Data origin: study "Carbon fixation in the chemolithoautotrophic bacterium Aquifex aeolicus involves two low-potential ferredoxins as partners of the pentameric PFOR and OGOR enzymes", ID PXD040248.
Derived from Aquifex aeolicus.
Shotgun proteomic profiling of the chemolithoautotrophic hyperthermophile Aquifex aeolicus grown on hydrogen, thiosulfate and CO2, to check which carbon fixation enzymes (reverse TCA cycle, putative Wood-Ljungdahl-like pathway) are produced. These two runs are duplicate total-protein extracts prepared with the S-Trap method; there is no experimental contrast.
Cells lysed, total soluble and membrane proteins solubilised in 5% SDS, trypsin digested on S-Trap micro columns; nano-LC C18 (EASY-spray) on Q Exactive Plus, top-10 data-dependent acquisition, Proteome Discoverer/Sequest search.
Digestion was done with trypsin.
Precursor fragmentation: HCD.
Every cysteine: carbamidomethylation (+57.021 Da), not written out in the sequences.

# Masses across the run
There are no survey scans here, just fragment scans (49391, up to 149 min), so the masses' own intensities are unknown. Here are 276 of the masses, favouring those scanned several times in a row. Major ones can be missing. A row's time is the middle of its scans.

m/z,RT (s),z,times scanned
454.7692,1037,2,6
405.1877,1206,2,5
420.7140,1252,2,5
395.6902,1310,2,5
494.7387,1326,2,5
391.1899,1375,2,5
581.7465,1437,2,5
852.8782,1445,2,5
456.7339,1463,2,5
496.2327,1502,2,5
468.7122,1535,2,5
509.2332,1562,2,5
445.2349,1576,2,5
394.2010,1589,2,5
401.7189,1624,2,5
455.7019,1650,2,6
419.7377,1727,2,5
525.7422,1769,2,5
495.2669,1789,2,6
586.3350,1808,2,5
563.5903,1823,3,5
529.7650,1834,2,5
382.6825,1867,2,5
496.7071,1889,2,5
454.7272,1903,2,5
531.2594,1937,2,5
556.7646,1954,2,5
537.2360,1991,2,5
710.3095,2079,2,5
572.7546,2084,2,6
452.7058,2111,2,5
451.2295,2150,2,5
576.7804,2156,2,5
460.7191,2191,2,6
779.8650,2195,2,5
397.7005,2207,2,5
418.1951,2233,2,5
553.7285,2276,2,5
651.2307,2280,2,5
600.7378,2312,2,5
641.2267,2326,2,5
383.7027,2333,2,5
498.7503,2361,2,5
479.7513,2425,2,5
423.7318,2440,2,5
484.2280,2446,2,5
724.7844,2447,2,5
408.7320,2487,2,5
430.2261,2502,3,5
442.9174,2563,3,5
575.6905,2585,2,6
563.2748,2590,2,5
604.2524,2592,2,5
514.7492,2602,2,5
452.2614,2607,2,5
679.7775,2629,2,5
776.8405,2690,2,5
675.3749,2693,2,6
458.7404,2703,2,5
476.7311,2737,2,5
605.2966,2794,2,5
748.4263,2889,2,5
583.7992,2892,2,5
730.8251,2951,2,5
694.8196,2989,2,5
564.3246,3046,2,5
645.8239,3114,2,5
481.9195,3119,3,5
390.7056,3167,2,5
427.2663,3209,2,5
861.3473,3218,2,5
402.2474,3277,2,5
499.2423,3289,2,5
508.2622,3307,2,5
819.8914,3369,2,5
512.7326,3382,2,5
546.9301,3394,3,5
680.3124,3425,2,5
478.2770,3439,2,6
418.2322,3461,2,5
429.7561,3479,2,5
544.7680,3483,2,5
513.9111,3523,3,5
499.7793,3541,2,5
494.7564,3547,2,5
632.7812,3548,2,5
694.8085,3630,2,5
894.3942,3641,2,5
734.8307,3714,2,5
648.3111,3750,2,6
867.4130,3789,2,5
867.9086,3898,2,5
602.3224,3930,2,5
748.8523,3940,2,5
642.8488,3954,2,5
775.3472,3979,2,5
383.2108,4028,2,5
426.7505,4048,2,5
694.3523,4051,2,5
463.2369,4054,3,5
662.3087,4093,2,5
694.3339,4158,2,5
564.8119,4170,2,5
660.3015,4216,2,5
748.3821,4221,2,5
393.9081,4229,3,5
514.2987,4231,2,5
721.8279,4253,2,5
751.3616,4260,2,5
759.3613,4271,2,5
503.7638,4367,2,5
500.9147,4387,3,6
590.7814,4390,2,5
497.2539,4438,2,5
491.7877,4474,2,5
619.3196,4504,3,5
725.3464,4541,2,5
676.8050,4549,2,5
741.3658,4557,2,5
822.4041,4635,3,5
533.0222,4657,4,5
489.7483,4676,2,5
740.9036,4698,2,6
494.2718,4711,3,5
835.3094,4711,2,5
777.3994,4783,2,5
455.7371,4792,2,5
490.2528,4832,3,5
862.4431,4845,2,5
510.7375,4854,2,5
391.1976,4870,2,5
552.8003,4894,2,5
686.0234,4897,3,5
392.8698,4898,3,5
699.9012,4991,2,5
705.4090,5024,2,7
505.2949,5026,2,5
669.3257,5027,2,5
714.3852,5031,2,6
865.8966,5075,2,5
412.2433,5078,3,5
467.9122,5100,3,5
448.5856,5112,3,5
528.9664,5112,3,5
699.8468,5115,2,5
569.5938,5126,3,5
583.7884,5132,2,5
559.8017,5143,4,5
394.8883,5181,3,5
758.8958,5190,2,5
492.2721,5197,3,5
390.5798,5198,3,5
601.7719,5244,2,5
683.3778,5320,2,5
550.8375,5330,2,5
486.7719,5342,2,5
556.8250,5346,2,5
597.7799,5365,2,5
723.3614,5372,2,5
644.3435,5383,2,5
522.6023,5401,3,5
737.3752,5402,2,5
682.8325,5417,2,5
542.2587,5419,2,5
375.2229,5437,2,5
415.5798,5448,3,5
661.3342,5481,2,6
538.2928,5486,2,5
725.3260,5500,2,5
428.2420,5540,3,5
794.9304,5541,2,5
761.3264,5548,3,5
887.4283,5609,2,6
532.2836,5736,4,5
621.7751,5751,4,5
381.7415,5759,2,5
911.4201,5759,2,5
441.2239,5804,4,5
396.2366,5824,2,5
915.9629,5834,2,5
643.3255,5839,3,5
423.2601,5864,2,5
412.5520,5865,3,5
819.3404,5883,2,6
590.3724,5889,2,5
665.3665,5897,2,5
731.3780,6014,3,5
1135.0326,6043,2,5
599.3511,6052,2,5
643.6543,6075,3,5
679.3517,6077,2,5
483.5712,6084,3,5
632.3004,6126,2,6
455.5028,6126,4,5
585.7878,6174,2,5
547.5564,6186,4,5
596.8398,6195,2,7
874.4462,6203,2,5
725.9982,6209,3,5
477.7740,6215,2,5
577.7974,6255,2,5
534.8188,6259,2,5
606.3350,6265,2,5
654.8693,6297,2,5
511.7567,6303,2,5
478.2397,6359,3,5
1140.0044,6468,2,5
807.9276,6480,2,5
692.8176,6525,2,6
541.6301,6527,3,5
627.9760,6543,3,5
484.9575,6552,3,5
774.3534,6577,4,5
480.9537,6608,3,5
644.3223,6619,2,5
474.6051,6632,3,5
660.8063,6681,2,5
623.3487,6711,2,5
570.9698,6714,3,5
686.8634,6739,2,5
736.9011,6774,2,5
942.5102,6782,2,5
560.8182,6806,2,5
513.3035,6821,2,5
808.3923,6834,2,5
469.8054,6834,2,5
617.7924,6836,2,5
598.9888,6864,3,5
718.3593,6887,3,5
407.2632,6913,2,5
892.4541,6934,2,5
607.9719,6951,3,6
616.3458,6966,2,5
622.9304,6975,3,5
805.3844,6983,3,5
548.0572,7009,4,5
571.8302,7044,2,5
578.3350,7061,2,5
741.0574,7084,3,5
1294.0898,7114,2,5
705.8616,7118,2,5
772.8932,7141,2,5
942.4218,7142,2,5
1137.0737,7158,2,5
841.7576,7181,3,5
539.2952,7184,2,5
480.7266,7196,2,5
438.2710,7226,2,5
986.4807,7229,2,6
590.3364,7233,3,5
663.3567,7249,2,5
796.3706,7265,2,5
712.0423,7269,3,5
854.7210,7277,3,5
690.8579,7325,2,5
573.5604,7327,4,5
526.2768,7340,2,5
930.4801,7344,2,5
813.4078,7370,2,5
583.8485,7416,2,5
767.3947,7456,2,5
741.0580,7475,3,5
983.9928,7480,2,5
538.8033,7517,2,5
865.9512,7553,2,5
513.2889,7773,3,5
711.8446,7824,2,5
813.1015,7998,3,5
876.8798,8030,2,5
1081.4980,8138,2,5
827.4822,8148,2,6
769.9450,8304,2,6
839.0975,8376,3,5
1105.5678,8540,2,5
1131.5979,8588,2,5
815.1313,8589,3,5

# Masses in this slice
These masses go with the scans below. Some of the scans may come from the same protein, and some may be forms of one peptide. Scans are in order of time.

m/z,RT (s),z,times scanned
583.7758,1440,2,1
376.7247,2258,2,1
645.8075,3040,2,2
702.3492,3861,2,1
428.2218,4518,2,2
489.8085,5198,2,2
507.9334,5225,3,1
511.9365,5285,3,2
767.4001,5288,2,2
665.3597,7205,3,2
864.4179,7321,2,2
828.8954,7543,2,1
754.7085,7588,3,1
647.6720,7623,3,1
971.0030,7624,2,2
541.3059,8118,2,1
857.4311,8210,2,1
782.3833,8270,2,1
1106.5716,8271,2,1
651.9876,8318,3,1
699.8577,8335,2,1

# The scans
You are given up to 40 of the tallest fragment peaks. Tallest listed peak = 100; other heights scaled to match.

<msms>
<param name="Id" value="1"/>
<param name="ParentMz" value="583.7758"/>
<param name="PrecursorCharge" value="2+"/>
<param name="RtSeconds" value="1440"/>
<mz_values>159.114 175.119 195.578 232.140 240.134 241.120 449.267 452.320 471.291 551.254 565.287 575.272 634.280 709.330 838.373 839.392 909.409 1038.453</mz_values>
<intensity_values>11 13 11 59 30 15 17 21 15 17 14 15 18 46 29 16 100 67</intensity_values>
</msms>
ID: KEAESAFGDGR (99%)
Source protein: Biotin carboxylase (accC1, O67580)
Fragment ions: y1 (175.12) | y2 (232.14) | y5 (551.25) | y7 (709.33) | y8 (838.37) | y9 (909.41) | y10 (1038.45) | b2-H2O (240.13) | b2-NH3 (241.12)

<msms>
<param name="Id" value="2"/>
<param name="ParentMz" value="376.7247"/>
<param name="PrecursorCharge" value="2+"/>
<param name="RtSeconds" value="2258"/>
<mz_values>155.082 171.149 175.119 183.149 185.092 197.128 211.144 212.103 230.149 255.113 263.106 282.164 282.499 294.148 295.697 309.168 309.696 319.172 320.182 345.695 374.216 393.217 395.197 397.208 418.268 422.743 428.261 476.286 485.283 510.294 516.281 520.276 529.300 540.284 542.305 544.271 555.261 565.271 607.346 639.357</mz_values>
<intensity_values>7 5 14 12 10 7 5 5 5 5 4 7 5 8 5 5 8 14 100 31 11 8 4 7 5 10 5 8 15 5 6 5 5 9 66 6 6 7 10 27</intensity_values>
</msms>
ID: LPGGPGVR (99%)
Source protein: Biotin carboxylase (accC1, O67580)
Fragment ions: y1 (175.12) | y4 (428.26) | y5 (485.28) | y6 (542.31) | y7 (639.36) | y7++ (320.18) | b2 (211.14) | a2 (183.15) | int(PG) (155.08) | int(PGG) (212.10)

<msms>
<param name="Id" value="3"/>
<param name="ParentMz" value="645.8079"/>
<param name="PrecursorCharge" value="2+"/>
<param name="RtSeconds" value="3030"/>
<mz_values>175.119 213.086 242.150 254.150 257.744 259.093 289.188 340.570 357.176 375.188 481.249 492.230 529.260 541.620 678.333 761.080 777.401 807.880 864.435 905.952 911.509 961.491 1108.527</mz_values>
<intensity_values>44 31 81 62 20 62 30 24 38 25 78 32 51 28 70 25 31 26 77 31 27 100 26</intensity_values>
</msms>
ID: EEAPSVSVSEEK (99%)
Source protein: Biotin carboxylase (accC1, O67580)
Fragment ions: y4 (492.23) | y6 (678.33) | y7 (777.40) | y8 (864.44) | y9 (961.49) | y9++ (481.25) | b2 (259.09)

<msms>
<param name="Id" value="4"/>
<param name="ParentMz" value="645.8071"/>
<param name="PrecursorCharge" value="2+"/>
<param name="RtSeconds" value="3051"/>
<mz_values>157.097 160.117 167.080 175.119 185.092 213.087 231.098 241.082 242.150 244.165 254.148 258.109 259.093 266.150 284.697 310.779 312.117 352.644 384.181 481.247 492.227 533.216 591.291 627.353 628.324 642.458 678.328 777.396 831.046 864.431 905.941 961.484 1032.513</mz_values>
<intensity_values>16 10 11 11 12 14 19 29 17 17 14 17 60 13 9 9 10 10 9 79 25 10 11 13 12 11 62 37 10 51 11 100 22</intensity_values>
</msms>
Same precursor as scan 3 and at about the same time. Shared peaks include scan 3's b2, y4, y6, y7, y8, y9 and y9++.
ID: EEAPSVSVSEEK (99%)
Source protein: Biotin carboxylase (accC1, O67580)
Fragment ions: y4 (492.23) | y5 (591.29) | y6 (678.33) | y7 (777.40) | y8 (864.43) | y9 (961.48) | y9++ (481.25) | y10 (1032.51) | b2 (259.09) | b2-H2O (241.08) | b3-H2O (312.12) | a2 (231.10) | int(PS-CO) (157.10) | int(PS-H2O) (167.08) | int(PS) (185.09)

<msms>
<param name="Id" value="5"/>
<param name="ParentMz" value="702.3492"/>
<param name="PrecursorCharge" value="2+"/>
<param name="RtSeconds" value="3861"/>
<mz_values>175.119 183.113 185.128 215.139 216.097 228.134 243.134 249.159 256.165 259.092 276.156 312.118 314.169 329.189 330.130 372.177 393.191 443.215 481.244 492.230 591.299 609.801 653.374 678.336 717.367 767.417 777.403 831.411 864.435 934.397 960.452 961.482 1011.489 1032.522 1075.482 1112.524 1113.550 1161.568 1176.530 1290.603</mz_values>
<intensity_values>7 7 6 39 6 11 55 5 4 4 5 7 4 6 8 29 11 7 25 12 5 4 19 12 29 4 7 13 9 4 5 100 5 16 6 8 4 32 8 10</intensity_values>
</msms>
Compared with scan 3, the neutral mass is about 113.08 Da heavier. Shared peaks include scan 3's y4, y6, y7, y8, y9 and y9++. Moved by the same mass: that scan's b2 to 372.18 (b3 here).
ID: IEEAPSVSVSEEK (99%)
Source protein: Biotin carboxylase (accC1, O67580)
Fragment ions: y2 (276.16) | y4 (492.23) | y5 (591.30) | y6 (678.34) | y7 (777.40) | y8 (864.44) | y9 (961.48) | y9++ (481.24) | y10 (1032.52) | y11 (1161.57) | y12 (1290.60) | b2 (243.13) | b3 (372.18) | b4 (443.22) | a2 (215.14) | int(EE) (259.09) | int(EEA-H2O) (312.12) | int(EEA) (330.13)

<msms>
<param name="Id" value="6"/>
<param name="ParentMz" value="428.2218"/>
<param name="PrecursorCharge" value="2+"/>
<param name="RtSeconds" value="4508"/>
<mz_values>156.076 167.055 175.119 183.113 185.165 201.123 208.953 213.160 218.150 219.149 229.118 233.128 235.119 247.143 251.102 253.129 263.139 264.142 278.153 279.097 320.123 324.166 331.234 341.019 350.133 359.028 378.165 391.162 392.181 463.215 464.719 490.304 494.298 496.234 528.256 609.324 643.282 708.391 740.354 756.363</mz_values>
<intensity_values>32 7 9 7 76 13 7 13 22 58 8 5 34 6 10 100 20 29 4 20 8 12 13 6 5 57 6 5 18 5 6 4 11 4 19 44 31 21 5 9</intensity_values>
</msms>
ID: none found

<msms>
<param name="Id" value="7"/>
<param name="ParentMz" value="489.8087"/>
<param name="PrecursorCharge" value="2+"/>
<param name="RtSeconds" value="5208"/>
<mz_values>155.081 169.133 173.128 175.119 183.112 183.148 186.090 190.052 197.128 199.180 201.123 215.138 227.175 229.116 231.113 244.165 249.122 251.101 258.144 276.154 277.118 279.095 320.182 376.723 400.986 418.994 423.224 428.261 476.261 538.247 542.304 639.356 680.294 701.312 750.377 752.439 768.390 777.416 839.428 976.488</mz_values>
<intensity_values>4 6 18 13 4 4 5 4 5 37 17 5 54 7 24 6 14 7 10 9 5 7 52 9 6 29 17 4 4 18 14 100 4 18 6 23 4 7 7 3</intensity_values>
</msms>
Against scan 2, this peptide measures about 226.17 Da heavier. Shared peaks include that scan's y1, y4, y6, y7 and y7++.
ID: LILPGGPGVR (99%)
Source protein: Biotin carboxylase (accC1, O67580)
Fragment ions: y1 (175.12) | y4 (428.26) | y6 (542.30) | y7 (639.36) | y7++ (320.18) | y8 (752.44) | y8++ (376.72) | b2 (227.18) | a2 (199.18) | int(PG) (155.08)

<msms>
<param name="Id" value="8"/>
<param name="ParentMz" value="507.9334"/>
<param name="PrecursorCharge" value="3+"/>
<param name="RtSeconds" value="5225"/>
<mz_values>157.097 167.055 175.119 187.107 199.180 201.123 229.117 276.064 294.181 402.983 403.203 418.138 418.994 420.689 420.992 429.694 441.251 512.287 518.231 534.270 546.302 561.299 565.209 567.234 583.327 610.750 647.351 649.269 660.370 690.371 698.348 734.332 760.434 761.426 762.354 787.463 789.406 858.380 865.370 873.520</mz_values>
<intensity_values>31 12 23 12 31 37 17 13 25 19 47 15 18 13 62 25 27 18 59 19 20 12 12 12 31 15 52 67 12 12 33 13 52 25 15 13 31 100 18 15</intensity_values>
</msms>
ID: LPEHVAIIMDGNGR (90%)
Source protein: Isoprenyl transferase (uppS, O67291)
Fragment ions: y1 (175.12) | y4 (403.20) | y5 (518.23) | y6 (649.27) | y7 (762.35) | b6 (647.35) | b7 (760.43) | b8 (873.52) | int(MDGN) (418.14) | int(PEHVA) (534.27)

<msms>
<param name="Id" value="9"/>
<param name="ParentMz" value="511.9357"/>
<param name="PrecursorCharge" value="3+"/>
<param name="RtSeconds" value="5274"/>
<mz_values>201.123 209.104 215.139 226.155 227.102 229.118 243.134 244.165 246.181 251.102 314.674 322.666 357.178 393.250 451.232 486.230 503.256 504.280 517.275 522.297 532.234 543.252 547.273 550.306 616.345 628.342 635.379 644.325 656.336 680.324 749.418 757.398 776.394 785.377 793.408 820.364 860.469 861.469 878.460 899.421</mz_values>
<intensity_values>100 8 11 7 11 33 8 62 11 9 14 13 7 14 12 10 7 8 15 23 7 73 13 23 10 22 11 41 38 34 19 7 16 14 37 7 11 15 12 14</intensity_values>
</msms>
ID: AREEGIENIEFVK (99%)
Source protein: Methyltransferase type 11 domain-containing protein (aq_262, O66620)
Fragment ions: y2 (246.18) | y3 (393.25) | y5 (635.38) | y6 (749.42) | y7 (878.46) | b4 (486.23) | b5 (543.25) | b6 (656.34) | b7 (785.38) | b8 (899.42) | y4-H2O (504.28) | a6 (628.34) | int(IEN) (357.18)

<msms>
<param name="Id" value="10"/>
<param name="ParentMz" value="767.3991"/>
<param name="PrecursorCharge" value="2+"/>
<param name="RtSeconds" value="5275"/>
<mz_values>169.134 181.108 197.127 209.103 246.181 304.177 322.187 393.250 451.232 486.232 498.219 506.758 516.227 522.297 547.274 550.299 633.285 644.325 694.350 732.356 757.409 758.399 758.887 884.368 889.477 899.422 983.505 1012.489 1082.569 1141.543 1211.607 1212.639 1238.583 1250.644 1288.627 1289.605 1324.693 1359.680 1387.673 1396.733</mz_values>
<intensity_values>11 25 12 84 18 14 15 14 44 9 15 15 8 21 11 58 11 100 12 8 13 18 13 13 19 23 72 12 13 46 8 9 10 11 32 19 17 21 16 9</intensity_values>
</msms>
Same neutral mass as scan 9, in a different charge state and at about the same time. The peaks in common include scan 9's b4, b8, y2 and y3.
ID: AREEGIENIEFVK (95%)
Source protein: Methyltransferase type 11 domain-containing protein (aq_262, O66620)
Fragment ions: y2 (246.18) | y3 (393.25) | y4 (522.30) | b4 (486.23) | b8 (899.42) | b9 (1012.49) | b9++ (506.76) | b10 (1141.54) | b11 (1288.63) | b12 (1387.67) | b12++ (694.35) | y11-NH3 (1289.61) | parent-H2O++ (758.40) | parent-NH3++ (758.89)
Another precursor seems to contribute: HALEVPELPPSTDK, charge 2, m/z 766.90; its peaks: b2 (209.10) | b3 (322.19) | b4 (451.23) | y5 (547.27) | b5 (550.30) | y6 (644.33) | y7 (757.41) | b8 (889.48) | y9 (983.51) | y10 (1082.57) | y12 (1324.69)

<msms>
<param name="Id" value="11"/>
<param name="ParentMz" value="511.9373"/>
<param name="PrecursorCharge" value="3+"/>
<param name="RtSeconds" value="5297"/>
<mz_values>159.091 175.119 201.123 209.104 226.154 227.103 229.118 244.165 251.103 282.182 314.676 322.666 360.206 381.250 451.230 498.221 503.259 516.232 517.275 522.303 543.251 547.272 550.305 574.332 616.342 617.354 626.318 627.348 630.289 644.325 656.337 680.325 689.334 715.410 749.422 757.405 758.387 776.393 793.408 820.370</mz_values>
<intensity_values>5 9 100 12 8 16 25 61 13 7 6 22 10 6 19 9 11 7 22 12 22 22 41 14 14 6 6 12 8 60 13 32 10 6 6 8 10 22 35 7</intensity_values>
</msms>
ID: HALEVPELPPSTDK selected as M+1 (90%)
Source protein: Cytochrome c peroxidase (cpx, O66533)
Fragment ions: y5 (547.27) | y6 (644.33) | y6++ (322.67) | y7 (757.41) | b2 (209.10) | b4 (451.23) | b7 (776.39) | y6-H2O (626.32) | b7-H2O (758.39) | int(PPSTD) (498.22)

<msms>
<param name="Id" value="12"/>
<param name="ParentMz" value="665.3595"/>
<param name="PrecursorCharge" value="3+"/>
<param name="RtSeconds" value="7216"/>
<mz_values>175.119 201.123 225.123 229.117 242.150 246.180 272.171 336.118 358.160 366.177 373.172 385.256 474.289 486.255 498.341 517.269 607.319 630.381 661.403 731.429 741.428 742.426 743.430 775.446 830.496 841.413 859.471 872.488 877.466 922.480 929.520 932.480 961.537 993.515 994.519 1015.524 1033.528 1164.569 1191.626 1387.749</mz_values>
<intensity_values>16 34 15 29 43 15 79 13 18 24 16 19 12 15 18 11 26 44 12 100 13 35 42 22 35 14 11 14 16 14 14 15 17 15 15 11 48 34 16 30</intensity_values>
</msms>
ID: IQVEHPVTEMVTGVDIVK (99%)
Source protein: Biotin carboxylase (accC1, O67580)
Fragment ions: y2 (246.18) | y4 (474.29) | y6 (630.38) | y7 (731.43) | y8 (830.50) | y9 (961.54) | y11 (1191.63) | y13 (1387.75) | b2 (242.15) | b5 (607.32) | b9 (1033.53) | b9++ (517.27) | b10 (1164.57) | y17-NH3++ (932.48) | b2-NH3 (225.12) | b9-H2O (1015.52) | int(VT) (201.12) | int(VE) (229.12) | int(VEH) (366.18) | int(TGVD) (373.17)

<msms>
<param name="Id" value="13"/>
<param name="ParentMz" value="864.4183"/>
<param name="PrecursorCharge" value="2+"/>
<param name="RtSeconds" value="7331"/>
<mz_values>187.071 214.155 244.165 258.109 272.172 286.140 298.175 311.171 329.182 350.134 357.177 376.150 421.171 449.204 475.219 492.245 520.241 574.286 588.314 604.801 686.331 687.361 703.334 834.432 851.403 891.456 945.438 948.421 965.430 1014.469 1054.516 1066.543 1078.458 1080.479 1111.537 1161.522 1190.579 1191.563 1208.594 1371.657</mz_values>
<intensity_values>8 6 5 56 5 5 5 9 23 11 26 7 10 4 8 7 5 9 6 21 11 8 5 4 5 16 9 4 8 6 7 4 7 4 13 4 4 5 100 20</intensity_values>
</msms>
ID: ADAVYPGYGFLSENPK (99%)
Source protein: Biotin carboxylase (accC1, O67580)
Fragment ions: y2 (244.17) | y5 (574.29) | y6 (687.36) | y7 (834.43) | y8 (891.46) | y9 (1054.52) | y10 (1111.54) | y11 (1208.59) | y11++ (604.80) | y12 (1371.66) | y12++ (686.33) | b2 (187.07) | b3 (258.11) | b4 (357.18) | b5 (520.24) | y11-H2O (1190.58) | y11-NH3 (1191.56) | a4 (329.18) | a5 (492.25) | int(DAV) (286.14) | int(DAVY) (449.20)

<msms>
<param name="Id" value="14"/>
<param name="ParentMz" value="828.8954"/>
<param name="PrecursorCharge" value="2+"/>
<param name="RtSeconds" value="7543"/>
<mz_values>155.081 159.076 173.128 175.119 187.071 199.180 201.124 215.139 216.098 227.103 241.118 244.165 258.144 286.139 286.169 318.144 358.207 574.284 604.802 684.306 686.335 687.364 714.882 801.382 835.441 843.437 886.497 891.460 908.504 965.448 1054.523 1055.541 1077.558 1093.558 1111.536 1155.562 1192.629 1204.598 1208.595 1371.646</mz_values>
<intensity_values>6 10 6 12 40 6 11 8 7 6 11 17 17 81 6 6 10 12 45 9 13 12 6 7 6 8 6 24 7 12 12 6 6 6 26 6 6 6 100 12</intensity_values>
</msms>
Against scan 13, this peptide measures about 71.05 Da lighter. Recurring here: that scan's y6, y8, y9, y10, y11, y11++, y12 and y12++. Moved by the same mass: that scan's b4 to 286.14 (b3 here).
ID: DAVYPGYGFLSENPK (99%)
Source protein: Biotin carboxylase (accC1, O67580)
Fragment ions: y2 (244.17) | y3 (358.21) | y5 (574.28) | y6 (687.36) | y8 (891.46) | y9 (1054.52) | y10 (1111.54) | y11 (1208.60) | y11++ (604.80) | y12 (1371.65) | y12++ (686.34) | b2 (187.07) | b3 (286.14) | a2 (159.08) | a3 (258.14) | int(PG) (155.08) | int(LS-CO) (173.13) | int(LS) (201.12) | int(YPG) (318.14)

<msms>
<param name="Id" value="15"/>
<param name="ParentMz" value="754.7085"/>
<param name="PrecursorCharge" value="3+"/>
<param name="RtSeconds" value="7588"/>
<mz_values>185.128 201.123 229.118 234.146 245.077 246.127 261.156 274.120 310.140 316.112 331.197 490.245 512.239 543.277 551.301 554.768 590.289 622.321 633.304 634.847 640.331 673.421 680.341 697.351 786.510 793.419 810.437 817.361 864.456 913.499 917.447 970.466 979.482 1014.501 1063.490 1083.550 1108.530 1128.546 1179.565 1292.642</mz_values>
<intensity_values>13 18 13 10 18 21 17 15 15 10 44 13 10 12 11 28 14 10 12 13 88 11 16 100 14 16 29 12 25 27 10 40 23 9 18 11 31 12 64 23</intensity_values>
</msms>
ID: NSLHVELADEAICIGPPDPSK (99%)
Source protein: Biotin carboxylase (accC1, O67580)
Fragment ions: y2 (234.15) | y3 (331.20) | y5 (543.28) | y6 (640.33) | y7 (697.35) | y8 (810.44) | y9 (970.47) | y10 (1083.55) | b6 (680.34) | b7 (793.42) | b8 (864.46) | b9 (979.48) | b9++ (490.25) | b10 (1108.53) | b10++ (554.77) | b11 (1179.57) | b11++ (590.29) | b12 (1292.64) | y6-H2O (622.32) | int(LA) (185.13) | int(SL) (201.12) | int(VE) (229.12) | int(DE) (245.08) | int(IC-CO) (246.13) | int(IC) (274.12) | int(PPD) (310.14) | int(ADE) (316.11)

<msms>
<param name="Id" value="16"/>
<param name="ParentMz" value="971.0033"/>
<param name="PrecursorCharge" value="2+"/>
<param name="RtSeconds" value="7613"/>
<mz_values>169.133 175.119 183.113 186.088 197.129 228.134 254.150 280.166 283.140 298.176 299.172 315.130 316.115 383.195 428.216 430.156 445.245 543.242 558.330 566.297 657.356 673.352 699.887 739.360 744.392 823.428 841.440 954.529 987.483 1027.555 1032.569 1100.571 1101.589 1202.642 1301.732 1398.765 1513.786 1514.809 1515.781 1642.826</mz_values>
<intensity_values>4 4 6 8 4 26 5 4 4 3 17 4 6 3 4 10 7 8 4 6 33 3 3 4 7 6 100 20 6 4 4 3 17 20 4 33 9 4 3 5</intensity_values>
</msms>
ID: INAEDPVTFIPSPGQVEK (99%)
Source protein: Biotin carboxylase (accC1, O67580)
Fragment ions: y6 (657.36) | y7 (744.39) | y8 (841.44) | y9 (954.53) | y10 (1101.59) | y11 (1202.64) | y12 (1301.73) | y13 (1398.77) | y13++ (699.89) | y14 (1513.79) | y15 (1642.83) | b2 (228.13) | b3 (299.17) | b4 (428.22) | b5 (543.24) | b7 (739.36) | b9 (987.48) | b10 (1100.57) | y8-H2O (823.43) | int(PV-CO) (169.13) | int(NA) (186.09) | int(PV) (197.13) | int(PVT-H2O) (280.17) | int(PGQ) (283.14) | int(PVT) (298.18) | int(NAE) (315.13) | int(AED) (316.12) | int(NAED) (430.16) | int(PVTF) (445.25) | int(PVTFI) (558.33) | int(PSPGQV) (566.30)

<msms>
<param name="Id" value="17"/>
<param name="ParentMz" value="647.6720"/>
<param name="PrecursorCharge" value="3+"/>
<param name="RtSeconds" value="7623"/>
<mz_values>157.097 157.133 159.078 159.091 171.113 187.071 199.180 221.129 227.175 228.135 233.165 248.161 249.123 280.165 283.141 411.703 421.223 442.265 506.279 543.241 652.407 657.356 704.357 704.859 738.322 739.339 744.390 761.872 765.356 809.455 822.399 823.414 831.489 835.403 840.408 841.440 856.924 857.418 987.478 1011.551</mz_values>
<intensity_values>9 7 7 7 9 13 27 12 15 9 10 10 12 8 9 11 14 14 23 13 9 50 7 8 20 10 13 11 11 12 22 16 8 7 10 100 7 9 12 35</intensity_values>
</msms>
Same neutral mass as scan 16, at another charge and at about the same time. The peaks in common include scan 16's b2, b5, b9, y6, y7 and y8.
ID: INAEDPVTFIPSPGQVEK (90%)
Source protein: Biotin carboxylase (accC1, O67580)
Fragment ions: y6 (657.36) | y7 (744.39) | y8 (841.44) | y8++ (421.22) | b2 (228.14) | b5 (543.24) | b8 (840.41) | b9 (987.48) | b8-H2O (822.40) | int(PGQ) (283.14)

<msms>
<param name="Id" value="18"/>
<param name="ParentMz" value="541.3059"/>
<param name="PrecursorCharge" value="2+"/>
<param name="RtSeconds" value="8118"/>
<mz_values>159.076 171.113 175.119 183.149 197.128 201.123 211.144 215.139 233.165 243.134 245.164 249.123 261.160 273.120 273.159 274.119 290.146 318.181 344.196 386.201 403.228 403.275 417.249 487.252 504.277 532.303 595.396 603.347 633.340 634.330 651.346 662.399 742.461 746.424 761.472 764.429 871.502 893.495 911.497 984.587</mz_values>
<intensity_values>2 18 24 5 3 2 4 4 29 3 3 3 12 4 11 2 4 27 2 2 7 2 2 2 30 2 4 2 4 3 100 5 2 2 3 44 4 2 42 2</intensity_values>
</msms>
ID: LGFLNYLGGK (30%); or LGFNLYLGGK (10%)
The peaks leave doubt about the order of one residue pair.
Fragment ions (top candidate): y6 (651.35) | y7 (764.43) | y8 (911.50) | b2 (171.11) | b3 (318.18) | parent-H2O++ (532.30) | int(FL-CO) (233.17) | int(FL) (261.16) | int(LNYL) (504.28)

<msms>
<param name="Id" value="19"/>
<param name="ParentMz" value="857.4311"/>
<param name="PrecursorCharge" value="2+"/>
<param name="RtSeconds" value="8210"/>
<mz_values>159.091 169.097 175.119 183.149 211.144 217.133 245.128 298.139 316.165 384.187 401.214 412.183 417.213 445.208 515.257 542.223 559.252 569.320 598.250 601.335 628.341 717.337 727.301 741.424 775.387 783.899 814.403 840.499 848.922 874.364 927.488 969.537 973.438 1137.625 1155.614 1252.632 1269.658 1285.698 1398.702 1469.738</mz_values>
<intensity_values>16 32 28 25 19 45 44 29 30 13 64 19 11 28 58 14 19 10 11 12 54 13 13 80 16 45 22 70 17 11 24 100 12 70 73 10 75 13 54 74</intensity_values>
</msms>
ID: FPAENWEVLLNPER (99%)
Source protein: Methyltransferase type 11 domain-containing protein (aq_262, O66620)
Fragment ions: y1 (175.12) | y3 (401.21) | y4 (515.26) | y5 (628.34) | y6 (741.42) | y7 (840.50) | y8 (969.54) | y9 (1155.61) | y10 (1269.66) | y11 (1398.70) | y12 (1469.74) | y13++ (783.90) | b2 (245.13) | b3 (316.17) | b4 (445.21) | b5 (559.25) | b7 (874.36) | b8 (973.44) | y3-NH3 (384.19) | y10-NH3 (1252.63) | y13-NH3++ (775.39) | b5-NH3 (542.22) | a2 (217.13) | a4 (417.21) | parent-NH3++ (848.92) | int(PA) (169.10) | int(PAE) (298.14) | int(PAEN) (412.18) | int(PAENWE) (727.30) | Imm-W (159.09)
Another precursor seems to contribute: LGYPAVSLCGWQVPIITDNVHTK, charge 3, m/z 856.78; its peaks: b6 (601.34) | y7 (814.40) | y8 (927.49) | y10 (1137.63)

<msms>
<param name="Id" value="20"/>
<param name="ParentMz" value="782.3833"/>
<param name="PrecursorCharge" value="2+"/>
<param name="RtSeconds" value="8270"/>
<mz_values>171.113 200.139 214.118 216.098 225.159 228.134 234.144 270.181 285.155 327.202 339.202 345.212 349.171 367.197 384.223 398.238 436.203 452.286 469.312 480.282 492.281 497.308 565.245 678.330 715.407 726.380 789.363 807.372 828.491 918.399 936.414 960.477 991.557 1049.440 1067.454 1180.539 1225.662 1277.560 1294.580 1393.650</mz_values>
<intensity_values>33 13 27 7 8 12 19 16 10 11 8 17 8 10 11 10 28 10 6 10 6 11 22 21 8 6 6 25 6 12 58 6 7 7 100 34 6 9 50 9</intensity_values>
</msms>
ID: GLVNLMEELESDSK (99%)
Source protein: Isoprenyl transferase (uppS, O67291)
Fragment ions: y2 (234.14) | y3 (349.17) | y4 (436.20) | y5 (565.25) | y6 (678.33) | y7 (807.37) | y8 (936.41) | y9 (1067.45) | y10 (1180.54) | y11 (1294.58) | y12 (1393.65) | b2 (171.11) | b3 (270.18) | b4 (384.22) | b5 (497.31) | y7-H2O (789.36) | y8-H2O (918.40) | y9-H2O (1049.44) | y11-NH3 (1277.56) | b4-NH3 (367.20) | b5-NH3 (480.28) | a5 (469.31) | int(NL-CO) (200.14) | int(VN) (214.12) | int(NL) (228.13) | int(LVN) (327.20)

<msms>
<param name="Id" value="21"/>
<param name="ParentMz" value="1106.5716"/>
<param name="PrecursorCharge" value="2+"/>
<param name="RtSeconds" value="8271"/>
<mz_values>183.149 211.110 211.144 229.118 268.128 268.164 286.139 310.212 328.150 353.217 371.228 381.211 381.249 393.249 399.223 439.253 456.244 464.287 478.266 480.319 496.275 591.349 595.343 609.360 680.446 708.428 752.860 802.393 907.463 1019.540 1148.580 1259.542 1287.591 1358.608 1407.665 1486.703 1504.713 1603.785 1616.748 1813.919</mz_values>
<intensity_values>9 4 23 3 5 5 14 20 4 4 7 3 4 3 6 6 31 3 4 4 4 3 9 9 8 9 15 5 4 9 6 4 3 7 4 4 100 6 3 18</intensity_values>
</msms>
ID: EVGLPLVPGSDEPLEFSEAVK (90%)
Source protein: Biotin carboxylase (accC1, O67580)
Fragment ions: y9 (1019.54) | y10 (1148.58) | y13 (1407.67) | y14 (1504.71) | y14++ (752.86) | y15 (1603.79) | y15++ (802.39) | y17 (1813.92) | y17++ (907.46) | b2 (229.12) | b3 (286.14) | b4 (399.22) | b5 (496.28) | b6 (609.36) | b7 (708.43) | y14-H2O (1486.70) | b2-H2O (211.11) | b3-H2O (268.13) | b4-H2O (381.21) | b5-H2O (478.27) | b6-H2O (591.35) | a4 (371.23) | int(LP-CO) (183.15) | int(LP) (211.14) | int(GLP) (268.16) | int(PLV) (310.21) | int(GLPL) (381.25) | int(PLVPG) (464.29)

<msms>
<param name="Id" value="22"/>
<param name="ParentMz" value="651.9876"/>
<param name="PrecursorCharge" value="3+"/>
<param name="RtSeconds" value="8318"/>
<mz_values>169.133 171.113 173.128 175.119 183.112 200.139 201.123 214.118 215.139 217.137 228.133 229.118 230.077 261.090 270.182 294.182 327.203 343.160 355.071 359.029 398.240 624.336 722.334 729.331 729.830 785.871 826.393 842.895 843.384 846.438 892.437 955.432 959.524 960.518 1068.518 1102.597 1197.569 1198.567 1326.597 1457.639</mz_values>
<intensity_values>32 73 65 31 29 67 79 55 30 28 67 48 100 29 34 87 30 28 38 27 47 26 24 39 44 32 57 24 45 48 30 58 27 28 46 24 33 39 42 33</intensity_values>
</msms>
Compared with scan 20, this peptide measures about 390.19 Da heavier. Shared peaks include that scan's b2 and b3. Moved by the same mass: that scan's y2 to 624.34 (y5 here), y4 to 826.39 (y7 here), y5 to 955.43 (y8 here), y6 to 1068.52 (y9 here), y7 to 1197.57 (y10 here).
ID: GLVNLMEELESDSKDFK (99%)
Source protein: Isoprenyl transferase (uppS, O67291)
Fragment ions: y2 (294.18) | y5 (624.34) | y7 (826.39) | y8 (955.43) | y9 (1068.52) | y10 (1197.57) | y11 (1326.60) | y12 (1457.64) | y12++ (729.33) | y13++ (785.87) | y14++ (842.90) | y15++ (892.44) | b2 (171.11) | b3 (270.18) | y6-NH3 (722.33) | b11-NH3 (1198.57) | int(LVN) (327.20) | y12++ 13C (729.83)

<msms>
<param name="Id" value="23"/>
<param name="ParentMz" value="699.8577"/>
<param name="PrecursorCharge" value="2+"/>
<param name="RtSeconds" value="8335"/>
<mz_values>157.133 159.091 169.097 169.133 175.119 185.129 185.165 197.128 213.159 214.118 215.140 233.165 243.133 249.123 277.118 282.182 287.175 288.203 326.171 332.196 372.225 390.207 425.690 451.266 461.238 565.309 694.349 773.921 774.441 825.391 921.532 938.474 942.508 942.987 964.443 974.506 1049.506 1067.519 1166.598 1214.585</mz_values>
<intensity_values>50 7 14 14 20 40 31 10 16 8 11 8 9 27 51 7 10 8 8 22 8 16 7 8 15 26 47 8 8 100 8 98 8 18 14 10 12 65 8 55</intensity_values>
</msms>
ID: ALFELMENYIR (99%)
Source protein: Isoprenyl transferase (uppS, O67291)
Fragment ions: y1 (175.12) | y2 (288.20) | y3 (451.27) | y4 (565.31) | y5 (694.35) | y6 (825.39) | y7 (938.47) | y8 (1067.52) | y9 (1214.59) | b2 (185.13) | b3 (332.20) | b4 (461.24) | y8-H2O (1049.51) | a2 (157.13) | int(EL-CO) (215.14) | int(EL) (243.13) | int(FE-CO) (249.12) | int(FE) (277.12)

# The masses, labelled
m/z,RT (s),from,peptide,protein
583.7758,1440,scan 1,KEAESAFGDGR,accC1
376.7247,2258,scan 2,LPGGPGVR,accC1
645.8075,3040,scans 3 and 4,EEAPSVSVSEEK,accC1
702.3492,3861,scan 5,IEEAPSVSVSEEK,accC1
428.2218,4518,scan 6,no label,-
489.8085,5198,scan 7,LILPGGPGVR,accC1
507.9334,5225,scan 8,LPEHVAIIMDGNGR,uppS
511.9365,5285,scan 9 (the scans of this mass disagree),AREEGIENIEFVK,Methyltransferase type 11 domain-containing protein (O66620)
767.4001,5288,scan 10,AREEGIENIEFVK,Methyltransferase type 11 domain-containing protein (O66620)
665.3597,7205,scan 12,IQVEHPVTEMVTGVDIVK,accC1
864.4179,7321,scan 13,ADAVYPGYGFLSENPK,accC1
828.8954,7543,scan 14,DAVYPGYGFLSENPK,accC1
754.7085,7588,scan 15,NSLHVELADEAICIGPPDPSK,accC1
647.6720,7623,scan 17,INAEDPVTFIPSPGQVEK,accC1
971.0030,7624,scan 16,INAEDPVTFIPSPGQVEK,accC1
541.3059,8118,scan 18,LGFLNYLGGK (only a guess),-
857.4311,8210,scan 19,FPAENWEVLLNPER,Methyltransferase type 11 domain-containing protein (O66620)
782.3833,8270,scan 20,GLVNLMEELESDSK,uppS
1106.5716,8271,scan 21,EVGLPLVPGSDEPLEFSEAVK,accC1
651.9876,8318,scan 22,GLVNLMEELESDSKDFK,uppS
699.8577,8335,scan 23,ALFELMENYIR,uppS

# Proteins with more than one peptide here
- Scans 1, 2, 3, 4, 5, 7, 12, 13, 14, 15, 16, 17 and 21: 11 peptides of Biotin carboxylase (accC1, O67580). These scans cover residues 38-58, 75-90, 125-145, 185-195, 238-250, 292-309 and 336-363 of its 444 residues.
- Scans 8, 20, 22 and 23: 4 peptides of Isoprenyl transferase (uppS, O67291). These scans cover residues 5-18, 72-82 and 107-123 of its 231 residues.
- Scans 9, 10 and 19: 2 peptides of Methyltransferase type 11 domain-containing protein (aq_262, O66620). These scans cover residues 5-18 and 77-89 of its 189 residues.